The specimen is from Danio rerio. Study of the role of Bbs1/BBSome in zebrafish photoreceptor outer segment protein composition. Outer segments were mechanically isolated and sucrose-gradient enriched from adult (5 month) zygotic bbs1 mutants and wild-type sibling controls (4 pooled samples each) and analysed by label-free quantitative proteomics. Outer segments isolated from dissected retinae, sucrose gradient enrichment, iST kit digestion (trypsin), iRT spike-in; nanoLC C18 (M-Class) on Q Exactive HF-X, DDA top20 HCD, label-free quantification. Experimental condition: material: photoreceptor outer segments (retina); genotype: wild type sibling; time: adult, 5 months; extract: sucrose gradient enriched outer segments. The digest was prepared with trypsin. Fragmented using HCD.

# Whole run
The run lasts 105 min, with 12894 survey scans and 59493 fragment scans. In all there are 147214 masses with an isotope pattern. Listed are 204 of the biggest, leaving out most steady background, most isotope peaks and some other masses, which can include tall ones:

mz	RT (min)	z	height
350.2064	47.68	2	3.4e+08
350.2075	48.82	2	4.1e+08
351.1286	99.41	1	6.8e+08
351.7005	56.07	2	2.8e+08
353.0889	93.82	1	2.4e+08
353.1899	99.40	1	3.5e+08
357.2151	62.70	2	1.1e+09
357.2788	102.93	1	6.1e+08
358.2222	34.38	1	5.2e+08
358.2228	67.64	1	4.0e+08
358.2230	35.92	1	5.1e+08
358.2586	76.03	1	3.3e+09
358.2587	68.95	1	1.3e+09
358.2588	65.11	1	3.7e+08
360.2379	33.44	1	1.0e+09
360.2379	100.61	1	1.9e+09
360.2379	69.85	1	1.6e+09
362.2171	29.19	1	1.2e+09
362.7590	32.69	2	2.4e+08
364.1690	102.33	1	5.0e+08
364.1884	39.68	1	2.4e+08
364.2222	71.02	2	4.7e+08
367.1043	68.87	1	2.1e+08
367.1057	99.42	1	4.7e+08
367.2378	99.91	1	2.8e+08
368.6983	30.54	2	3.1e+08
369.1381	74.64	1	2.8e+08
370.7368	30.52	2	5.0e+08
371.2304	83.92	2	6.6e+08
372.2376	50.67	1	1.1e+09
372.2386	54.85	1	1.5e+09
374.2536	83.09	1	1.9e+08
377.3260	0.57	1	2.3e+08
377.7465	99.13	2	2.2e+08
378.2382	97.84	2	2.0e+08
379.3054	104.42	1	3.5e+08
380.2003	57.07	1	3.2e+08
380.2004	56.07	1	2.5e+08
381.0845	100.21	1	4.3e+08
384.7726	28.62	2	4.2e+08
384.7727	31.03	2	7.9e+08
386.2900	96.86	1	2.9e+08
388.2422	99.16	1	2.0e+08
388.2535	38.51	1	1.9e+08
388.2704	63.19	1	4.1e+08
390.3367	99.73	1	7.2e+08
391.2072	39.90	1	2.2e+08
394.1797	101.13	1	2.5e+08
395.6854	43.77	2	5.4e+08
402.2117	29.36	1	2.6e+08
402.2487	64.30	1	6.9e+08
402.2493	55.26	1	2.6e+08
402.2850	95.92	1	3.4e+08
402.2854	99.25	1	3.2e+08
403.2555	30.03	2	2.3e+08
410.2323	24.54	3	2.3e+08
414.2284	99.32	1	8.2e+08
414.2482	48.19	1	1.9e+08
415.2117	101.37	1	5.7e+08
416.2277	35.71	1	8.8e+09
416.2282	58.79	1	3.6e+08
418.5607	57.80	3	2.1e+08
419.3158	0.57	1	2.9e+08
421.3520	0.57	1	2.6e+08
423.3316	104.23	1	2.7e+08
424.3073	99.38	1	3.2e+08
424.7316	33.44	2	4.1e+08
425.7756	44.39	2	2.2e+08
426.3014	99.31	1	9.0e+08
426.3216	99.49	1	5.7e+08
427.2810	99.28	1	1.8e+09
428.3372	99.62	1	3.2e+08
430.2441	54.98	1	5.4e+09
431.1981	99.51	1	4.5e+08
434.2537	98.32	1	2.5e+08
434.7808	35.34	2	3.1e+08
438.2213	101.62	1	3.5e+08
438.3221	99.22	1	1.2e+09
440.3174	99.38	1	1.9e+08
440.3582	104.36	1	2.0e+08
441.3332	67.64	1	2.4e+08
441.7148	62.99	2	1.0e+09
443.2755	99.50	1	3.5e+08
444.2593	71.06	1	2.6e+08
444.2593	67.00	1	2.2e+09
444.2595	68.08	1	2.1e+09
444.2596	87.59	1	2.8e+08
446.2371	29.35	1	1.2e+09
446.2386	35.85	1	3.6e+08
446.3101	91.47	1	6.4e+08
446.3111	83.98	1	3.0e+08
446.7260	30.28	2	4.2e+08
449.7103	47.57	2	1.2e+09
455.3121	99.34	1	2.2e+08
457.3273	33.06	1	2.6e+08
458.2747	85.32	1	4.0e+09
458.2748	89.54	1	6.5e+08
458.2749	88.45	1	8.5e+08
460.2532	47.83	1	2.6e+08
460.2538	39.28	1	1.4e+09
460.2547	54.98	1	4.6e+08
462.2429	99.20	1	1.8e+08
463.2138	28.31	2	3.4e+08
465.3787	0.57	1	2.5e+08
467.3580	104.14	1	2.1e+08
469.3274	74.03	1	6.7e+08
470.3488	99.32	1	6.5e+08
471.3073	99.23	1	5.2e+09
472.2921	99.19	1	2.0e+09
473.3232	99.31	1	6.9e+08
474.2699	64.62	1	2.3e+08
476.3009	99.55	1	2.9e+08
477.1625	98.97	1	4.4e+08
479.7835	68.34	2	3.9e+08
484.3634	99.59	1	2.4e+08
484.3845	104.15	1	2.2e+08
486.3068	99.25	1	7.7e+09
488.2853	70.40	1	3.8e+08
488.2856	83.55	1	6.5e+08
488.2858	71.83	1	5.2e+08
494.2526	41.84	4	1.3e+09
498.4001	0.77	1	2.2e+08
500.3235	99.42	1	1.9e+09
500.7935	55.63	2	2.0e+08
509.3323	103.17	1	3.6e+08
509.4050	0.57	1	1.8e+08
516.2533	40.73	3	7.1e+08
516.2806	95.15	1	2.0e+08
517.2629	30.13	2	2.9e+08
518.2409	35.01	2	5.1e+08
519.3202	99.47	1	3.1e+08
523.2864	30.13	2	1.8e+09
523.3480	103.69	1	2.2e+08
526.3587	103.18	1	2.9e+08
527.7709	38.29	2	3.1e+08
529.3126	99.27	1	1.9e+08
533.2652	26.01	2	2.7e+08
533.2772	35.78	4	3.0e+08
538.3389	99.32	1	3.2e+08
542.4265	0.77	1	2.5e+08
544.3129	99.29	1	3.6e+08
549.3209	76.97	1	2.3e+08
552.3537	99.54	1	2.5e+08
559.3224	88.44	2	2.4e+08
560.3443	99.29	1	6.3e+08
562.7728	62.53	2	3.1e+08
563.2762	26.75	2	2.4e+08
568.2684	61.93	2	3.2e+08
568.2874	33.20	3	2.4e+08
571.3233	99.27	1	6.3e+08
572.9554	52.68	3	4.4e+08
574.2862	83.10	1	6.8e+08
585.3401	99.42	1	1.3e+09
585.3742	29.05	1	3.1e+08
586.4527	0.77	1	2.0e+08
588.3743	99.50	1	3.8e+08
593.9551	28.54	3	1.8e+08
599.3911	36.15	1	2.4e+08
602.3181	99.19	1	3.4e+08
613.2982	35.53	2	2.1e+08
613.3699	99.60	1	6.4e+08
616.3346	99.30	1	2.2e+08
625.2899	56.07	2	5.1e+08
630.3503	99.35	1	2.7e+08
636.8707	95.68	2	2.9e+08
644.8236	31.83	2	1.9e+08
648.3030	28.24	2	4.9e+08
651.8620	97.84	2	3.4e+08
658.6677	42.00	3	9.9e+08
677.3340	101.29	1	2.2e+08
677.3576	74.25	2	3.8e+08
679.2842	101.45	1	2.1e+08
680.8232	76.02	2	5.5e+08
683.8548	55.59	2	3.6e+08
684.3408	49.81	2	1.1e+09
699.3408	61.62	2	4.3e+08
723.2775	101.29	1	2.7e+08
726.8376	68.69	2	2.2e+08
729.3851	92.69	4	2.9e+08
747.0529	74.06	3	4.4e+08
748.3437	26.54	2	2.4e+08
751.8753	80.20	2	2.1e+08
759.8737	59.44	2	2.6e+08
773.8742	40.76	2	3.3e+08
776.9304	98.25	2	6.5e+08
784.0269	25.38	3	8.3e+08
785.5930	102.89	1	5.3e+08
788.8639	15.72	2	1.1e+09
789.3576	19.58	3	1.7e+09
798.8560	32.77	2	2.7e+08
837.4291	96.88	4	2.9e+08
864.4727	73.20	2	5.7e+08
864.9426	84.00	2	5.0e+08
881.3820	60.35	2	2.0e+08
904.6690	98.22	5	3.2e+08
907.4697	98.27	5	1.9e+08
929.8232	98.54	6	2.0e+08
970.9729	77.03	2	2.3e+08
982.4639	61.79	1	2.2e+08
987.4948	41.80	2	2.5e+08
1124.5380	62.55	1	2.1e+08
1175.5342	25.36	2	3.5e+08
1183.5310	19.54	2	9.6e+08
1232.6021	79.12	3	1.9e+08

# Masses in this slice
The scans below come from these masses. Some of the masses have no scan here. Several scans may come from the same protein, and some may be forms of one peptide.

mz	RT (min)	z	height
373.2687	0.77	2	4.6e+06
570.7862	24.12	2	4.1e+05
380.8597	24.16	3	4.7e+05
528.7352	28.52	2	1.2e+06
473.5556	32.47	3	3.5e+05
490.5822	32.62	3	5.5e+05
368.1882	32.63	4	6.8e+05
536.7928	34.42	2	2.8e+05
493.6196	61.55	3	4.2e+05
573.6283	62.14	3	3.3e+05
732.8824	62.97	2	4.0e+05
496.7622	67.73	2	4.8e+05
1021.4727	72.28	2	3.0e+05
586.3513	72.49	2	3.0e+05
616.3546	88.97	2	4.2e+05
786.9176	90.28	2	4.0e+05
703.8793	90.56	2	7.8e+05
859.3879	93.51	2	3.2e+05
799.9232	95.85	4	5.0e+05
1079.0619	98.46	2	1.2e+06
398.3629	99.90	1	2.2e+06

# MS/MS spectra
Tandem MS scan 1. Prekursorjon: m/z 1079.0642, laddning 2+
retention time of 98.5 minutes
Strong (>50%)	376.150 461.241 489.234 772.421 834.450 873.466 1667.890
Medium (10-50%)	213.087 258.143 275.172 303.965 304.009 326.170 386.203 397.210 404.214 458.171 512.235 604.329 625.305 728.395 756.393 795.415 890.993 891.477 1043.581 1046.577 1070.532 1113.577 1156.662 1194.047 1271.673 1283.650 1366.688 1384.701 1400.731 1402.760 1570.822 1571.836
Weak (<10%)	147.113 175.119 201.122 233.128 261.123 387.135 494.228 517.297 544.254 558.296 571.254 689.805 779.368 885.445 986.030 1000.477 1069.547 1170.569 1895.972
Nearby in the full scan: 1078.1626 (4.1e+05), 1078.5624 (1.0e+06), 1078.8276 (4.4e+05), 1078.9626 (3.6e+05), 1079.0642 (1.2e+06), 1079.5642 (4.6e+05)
Peak labels: {"y1": 147.11, "internal-SI": 201.12, "internal-PD": 213.09, "a2": 233.13, "y2-NH3": 258.14, "b2": 261.12, "y2": 275.17, "internal-PDL": 326.17, "b3": 376.15, "y3-H2O": 386.20, "internal-PGLE": 397.21, "y3": 404.21, "a4": 461.24, "b4": 489.23, "internal-PGLED": 512.24, "y4": 517.30, "y5": 604.33, "b6-H2O": 625.31, "a7": 728.40, "b7": 756.39, "y7": 772.42, "y16²⁺": 834.45, "y8": 873.47, "b8": 885.45, "y17²⁺": 890.99, "b9": 1000.48, "y10": 1043.58, "precursor-H2O²⁺": 1069.55, "y11": 1156.66, "b11": 1170.57, "y12": 1271.67, "b12": 1283.65, "b13-H2O": 1366.69, "b13": 1384.70, "y13": 1400.73, "y15": 1570.82, "y15+i": 1571.84, "y16": 1667.89, "y18": 1895.97}
Proposed sequence: YPDLPGLEDLGITPASIEQK at M+1, almost certain, 98%

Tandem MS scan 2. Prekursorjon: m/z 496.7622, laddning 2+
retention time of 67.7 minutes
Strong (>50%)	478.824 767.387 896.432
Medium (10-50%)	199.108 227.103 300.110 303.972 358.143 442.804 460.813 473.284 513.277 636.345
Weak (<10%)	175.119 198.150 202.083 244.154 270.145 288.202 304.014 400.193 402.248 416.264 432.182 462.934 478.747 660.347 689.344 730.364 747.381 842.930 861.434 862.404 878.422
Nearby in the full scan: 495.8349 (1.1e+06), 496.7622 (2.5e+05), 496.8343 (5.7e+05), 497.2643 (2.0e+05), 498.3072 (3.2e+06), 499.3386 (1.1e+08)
Peak labels: nothing assigned
Proposed sequence: no reliable match

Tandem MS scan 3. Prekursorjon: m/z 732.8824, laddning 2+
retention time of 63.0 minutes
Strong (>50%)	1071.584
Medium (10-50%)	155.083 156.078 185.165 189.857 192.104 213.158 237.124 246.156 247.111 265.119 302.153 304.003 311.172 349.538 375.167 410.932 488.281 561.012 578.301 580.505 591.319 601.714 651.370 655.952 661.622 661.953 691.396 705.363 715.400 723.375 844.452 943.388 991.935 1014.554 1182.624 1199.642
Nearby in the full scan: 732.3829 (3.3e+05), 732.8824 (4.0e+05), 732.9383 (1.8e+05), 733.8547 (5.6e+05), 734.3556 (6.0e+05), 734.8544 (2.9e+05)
Peak labels: {"a2": 237.12, "y2": 246.16, "b2-H2O": 247.11, "b2": 265.12, "b3-H2O": 375.17, "y4": 488.28, "y11-H2O²⁺": 591.32, "y6": 715.40, "precursor-H2O²⁺": 723.38, "y7": 844.45, "y9": 1014.55, "y10": 1071.58, "y11-NH3": 1182.62, "y11": 1199.64}
Proposed sequence: YTQGGLENLELAR at M+1, almost certain, 99%

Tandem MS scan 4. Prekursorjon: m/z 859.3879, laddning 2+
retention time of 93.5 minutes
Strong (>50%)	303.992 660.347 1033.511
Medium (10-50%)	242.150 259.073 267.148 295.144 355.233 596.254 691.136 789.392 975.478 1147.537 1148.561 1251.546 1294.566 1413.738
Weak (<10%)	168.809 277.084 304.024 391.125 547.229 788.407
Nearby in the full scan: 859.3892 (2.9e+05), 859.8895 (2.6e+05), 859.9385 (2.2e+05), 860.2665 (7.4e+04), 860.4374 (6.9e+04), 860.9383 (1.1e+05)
Peak labels: {"internal-EM(ox)-H2O": 259.07, "a2": 267.15, "internal-EM(ox)": 277.08, "b2": 295.14, "y5": 660.35, "y6": 789.39, "y8": 1033.51, "y9": 1147.54}
Proposed sequence: FFEM(ox)NPFEPWTTR, almost certain, 99%

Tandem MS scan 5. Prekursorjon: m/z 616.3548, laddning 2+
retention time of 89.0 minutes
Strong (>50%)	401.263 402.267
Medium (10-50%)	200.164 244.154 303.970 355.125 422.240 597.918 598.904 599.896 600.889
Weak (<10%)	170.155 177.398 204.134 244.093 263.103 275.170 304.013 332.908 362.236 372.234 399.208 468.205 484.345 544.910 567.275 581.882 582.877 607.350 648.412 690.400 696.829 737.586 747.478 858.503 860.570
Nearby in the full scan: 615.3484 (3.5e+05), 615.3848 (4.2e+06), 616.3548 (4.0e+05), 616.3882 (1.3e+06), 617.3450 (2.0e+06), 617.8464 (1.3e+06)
Peak labels: {"y2": 204.13, "b2": 244.09, "y3": 275.17, "b3-NH3": 355.13, "y4": 422.24, "b4-NH3": 468.21, "b5-NH3": 567.28, "precursor-H2O²⁺": 607.35, "y6": 648.41, "y7": 747.48}
Proposed sequence: QDQLVLIFAGK, almost certain, 99%

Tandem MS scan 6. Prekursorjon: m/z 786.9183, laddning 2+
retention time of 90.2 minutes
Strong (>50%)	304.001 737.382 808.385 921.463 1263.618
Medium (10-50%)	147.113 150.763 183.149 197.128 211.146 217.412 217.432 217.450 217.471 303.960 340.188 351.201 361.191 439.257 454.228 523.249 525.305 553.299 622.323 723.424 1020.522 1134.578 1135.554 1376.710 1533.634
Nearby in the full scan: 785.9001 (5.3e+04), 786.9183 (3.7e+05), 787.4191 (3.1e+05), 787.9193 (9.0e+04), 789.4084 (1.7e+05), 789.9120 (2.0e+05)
Peak labels: {"y1": 147.11, "internal-PI-CO": 183.15, "b2": 197.13, "internal-PI": 211.15, "internal-PIE": 340.19, "y3": 351.20, "b4": 439.26, "internal-PIEN": 454.23, "y5": 523.25, "a5": 525.31, "b5": 553.30, "y6": 622.32, "y14²⁺": 737.38, "y8": 808.39, "y9": 921.46, "y10": 1020.52, "y11": 1134.58, "y12": 1263.62, "y13": 1376.71}
Proposed sequence: VPIENVIGEVGDGFK, almost certain, 99%

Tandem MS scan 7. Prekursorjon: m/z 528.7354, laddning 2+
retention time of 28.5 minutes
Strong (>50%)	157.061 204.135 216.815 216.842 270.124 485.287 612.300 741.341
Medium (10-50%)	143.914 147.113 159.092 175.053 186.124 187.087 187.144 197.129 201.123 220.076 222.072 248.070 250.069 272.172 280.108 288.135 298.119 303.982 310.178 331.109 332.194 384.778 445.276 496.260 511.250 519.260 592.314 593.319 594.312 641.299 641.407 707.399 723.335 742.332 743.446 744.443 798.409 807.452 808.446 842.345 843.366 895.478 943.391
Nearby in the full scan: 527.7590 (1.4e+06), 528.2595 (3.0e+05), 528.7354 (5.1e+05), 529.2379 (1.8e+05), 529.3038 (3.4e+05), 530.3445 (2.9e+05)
Peak labels: {"y1": 147.11, "imm. W": 159.09, "a2": 288.14, "b2-H2O": 298.12, "y2": 310.18, "y4": 511.25, "y5": 612.30, "y6-H2O": 723.34, "y6": 741.34}
Proposed sequence: EWETSNYK, almost certain, 98%

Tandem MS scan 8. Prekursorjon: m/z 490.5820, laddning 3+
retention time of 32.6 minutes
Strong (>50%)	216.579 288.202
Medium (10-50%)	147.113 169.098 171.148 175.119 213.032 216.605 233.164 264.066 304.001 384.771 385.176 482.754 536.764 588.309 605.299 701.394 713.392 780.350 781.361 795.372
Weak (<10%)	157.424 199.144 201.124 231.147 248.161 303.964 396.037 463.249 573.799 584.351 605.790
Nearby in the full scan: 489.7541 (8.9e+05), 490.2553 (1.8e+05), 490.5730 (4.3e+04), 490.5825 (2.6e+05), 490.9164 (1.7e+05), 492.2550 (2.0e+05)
Peak labels: {"y1": 175.12, "a2": 233.16, "y2": 288.20, "b6²⁺": 385.18, "y8²⁺": 463.25, "y9²⁺": 536.76, "y5": 588.31, "y10²⁺": 605.30, "y6": 701.39}
Proposed sequence: FIHM(ox)SHLNADIR, almost certain, 99%

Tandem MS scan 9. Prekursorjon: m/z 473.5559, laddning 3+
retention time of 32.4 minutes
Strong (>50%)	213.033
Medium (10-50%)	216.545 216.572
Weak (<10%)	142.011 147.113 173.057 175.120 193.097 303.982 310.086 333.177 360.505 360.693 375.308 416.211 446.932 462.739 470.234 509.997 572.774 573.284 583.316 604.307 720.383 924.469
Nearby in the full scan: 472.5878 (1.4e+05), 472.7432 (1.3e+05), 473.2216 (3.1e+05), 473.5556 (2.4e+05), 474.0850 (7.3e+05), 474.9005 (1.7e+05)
Peak labels: {"y1": 147.11, "b2": 173.06, "y3": 333.18, "y6²⁺": 360.69, "y8²⁺": 462.74, "y4": 470.23, "y10²⁺": 572.77, "y5": 583.32, "y6": 720.38, "y8": 924.47}
Proposed sequence: GDTGYGFHLHGEK at M+1, almost certain, 99%

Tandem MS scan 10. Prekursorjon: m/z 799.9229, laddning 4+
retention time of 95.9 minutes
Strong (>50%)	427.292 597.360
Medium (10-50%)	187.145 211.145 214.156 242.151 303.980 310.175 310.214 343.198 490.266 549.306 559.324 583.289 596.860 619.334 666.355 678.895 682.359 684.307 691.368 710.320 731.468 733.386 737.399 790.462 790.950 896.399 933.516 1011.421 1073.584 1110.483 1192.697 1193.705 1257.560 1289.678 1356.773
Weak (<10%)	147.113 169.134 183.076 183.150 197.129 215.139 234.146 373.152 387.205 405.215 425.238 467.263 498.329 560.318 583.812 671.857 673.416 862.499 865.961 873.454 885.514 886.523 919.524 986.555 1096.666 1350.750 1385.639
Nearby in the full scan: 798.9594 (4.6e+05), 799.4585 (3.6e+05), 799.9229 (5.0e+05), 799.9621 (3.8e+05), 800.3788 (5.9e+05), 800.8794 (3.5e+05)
Peak labels: {"b5³⁺": 197.13, "y9²⁺": 467.26, "b10²⁺": 583.81, "b11²⁺": 619.33, "y6": 666.36, "y14-H2O²⁺": 671.86, "b13²⁺": 733.39, "y7": 737.40, "y18²⁺": 865.96, "y9": 933.52, "y11-H2O": 1073.58, "b12": 1350.75}
Proposed sequence: KPIHLSFDIDALDPSVSPATGTPVAGGLTYR at M+1, highly likely, 90%

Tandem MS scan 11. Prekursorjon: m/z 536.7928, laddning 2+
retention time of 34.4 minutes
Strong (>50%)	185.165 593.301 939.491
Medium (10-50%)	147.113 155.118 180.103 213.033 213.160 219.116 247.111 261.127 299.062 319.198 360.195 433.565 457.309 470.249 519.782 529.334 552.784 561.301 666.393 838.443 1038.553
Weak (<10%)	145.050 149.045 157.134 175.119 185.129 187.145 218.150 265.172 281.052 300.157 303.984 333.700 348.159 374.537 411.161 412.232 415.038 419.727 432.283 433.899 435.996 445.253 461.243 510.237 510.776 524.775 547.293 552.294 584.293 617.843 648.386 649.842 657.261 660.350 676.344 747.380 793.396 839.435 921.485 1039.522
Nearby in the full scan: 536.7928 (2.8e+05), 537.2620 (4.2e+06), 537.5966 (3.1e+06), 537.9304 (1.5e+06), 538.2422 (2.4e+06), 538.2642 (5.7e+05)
Peak labels: {"y1": 147.11, "b3": 300.16, "y5": 660.35}
Proposed sequence: GELIHVYNK, highly likely, 85%

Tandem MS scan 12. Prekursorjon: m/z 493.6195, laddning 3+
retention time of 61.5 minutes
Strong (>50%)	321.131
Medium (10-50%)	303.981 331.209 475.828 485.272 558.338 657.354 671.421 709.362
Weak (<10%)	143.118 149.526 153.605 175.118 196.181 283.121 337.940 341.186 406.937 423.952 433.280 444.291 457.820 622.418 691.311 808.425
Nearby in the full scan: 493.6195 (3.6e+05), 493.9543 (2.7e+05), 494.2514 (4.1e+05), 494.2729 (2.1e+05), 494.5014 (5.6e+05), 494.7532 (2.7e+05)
Peak labels: {"y1": 175.12, "y3": 331.21, "y4": 444.29, "y5": 558.34, "y6": 671.42, "b7": 709.36, "b8": 808.43}
Proposed sequence: AISHSNVVINLVGR, highly likely, 90%

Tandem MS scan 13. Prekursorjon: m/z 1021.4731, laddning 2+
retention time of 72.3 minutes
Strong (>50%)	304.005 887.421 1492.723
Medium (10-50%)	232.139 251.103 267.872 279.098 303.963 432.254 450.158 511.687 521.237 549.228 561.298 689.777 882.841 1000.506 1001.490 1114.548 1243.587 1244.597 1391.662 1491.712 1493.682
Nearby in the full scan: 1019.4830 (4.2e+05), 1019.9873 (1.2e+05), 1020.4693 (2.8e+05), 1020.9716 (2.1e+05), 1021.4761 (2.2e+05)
Peak labels: {"y2": 232.14, "a2": 251.10, "b2": 279.10, "y4": 432.25, "b4": 450.16, "a5": 521.24, "b5": 549.23, "y5": 561.30, "y8": 887.42, "y9": 1000.51, "y10": 1114.55, "y11": 1243.59, "y11+i": 1244.60, "y13": 1491.71, "y13+i": 1492.72}
Proposed sequence: DYGNVTFENLPNDESIGR at M+2, almost certain, 99%

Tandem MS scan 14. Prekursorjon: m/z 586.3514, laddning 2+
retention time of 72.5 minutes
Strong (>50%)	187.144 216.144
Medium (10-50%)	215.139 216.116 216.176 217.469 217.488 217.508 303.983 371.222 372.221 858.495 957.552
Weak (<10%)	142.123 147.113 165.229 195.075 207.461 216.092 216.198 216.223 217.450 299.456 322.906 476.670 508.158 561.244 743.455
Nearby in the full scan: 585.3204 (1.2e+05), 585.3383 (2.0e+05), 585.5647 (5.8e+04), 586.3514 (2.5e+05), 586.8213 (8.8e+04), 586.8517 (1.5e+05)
Peak labels: {"y1": 147.11, "a2": 187.14, "b2": 215.14, "y7": 858.50, "y8": 957.55}
Proposed sequence: TIVDEQLLLK, more likely than not, 80%

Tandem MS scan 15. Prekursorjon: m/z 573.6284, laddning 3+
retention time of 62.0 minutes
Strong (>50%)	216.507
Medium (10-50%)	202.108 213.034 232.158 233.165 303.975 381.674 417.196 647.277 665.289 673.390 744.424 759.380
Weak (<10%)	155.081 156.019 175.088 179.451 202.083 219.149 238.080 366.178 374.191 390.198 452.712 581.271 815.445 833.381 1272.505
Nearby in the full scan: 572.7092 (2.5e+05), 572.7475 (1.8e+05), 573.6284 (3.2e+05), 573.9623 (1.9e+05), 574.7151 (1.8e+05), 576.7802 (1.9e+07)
Peak labels: {"b3": 366.18, "b7²⁺": 381.67, "y4": 390.20, "b8²⁺": 417.20, "b9²⁺": 452.71, "b6-H2O": 647.28, "b6": 665.29, "y7": 673.39, "y8": 744.42, "b8": 833.38}
Proposed sequence: HVEPDSPAAAAGLLAGDK, highly likely, 90%

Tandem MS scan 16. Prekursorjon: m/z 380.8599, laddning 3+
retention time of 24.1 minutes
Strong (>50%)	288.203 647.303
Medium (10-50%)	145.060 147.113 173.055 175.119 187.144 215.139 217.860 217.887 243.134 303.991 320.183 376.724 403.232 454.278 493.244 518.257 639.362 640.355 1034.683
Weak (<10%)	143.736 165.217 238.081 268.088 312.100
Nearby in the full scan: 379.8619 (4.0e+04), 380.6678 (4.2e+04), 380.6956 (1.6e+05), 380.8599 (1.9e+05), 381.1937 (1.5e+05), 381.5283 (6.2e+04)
Peak labels: {"a2": 145.06, "y1": 147.11, "b2": 173.06, "y6²⁺": 320.18, "y7²⁺": 376.72, "y4": 454.28, "y6": 639.36}
Proposed sequence: DGDTLGQHGIK, almost certain, 99%

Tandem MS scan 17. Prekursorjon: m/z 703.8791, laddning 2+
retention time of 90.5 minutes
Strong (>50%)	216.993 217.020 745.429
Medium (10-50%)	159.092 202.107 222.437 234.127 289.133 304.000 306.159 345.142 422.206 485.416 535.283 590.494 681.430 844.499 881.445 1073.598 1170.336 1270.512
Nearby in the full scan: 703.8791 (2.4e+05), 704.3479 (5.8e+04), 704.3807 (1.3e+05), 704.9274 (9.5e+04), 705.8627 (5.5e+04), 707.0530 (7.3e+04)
Peak labels: {"imm. W": 159.09, "a2": 306.16, "y4": 422.21, "y5": 535.28, "y7-CH4SO": 681.43, "y7": 745.43, "y8": 844.50, "y11": 1073.60}
Proposed sequence: WFGTAVPLIAM(ox)GK, highly likely, 90%

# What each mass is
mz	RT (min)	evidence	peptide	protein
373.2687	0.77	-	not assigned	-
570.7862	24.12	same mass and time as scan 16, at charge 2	DGDTLGQHGIK	ubqln4
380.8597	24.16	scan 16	DGDTLGQHGIK	ubqln4
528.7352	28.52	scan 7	EWETSNYK	ndufa9a
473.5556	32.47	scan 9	GDTGYGFHLHGEK at M+1	nherf1a
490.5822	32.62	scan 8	FIHM(ox)SHLNADIR	ndufa9a
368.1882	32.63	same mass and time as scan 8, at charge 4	FIHM(ox)SHLNADIR	ndufa9a
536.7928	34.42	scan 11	GELIHVYNK	nt5c3
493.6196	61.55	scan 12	AISHSNVVINLVGR	ndufa9a
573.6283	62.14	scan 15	HVEPDSPAAAAGLLAGDK	nherf1a
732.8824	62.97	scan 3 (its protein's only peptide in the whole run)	YTQGGLENLELAR at M+1	emc2 (rests on one peptide)
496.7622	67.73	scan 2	not assigned	-
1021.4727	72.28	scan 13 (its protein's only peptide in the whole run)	DYGNVTFENLPNDESIGR at M+2	arg1 (rests on one peptide)
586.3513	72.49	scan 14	TIVDEQLLLK (uncertain)	acad9, if the peptide is right
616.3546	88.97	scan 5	QDQLVLIFAGK	ubqln4
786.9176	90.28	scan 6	VPIENVIGEVGDGFK	acad9
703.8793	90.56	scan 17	WFGTAVPLIAM(ox)GK	ndufa9a
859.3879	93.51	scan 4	FFEM(ox)NPFEPWTTR	ndufa9a
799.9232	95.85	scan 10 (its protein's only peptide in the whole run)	KPIHLSFDIDALDPSVSPATGTPVAGGLTYR at M+1	arg1 (rests on one peptide)
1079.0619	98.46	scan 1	YPDLPGLEDLGITPASIEQK at M+1	ndufa9a
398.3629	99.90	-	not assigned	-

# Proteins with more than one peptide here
- Scans 1, 4, 7, 8, 12 and 17: 6 peptides of NADH dehydrogenase [ubiquinone] 1 alpha subcomplex subunit 9, mitochondrial (ndufa9a, A8E515). These scans cover residues 121-142, 166-177, 224-236, 307-319 and 332-351 of its 380 residues.
- Scans 5 and 16: 2 peptides of Ubiquilin-4 (ubqln4, Q4G000). These scans cover residues 62-72 and 76-86 of its 599 residues.
- Scans 9 and 15: 2 peptides of Na(+)/H(+) exchange regulatory cofactor NHE-RF (nherf1a, Q7ZVX1). These scans cover residues 15-27 and 36-53 of its 386 residues.
- Scans 10 and 13: 2 peptides of Arginase (arg1, E7F8R4). These scans cover residues 69-86 and 245-275 of its 341 residues.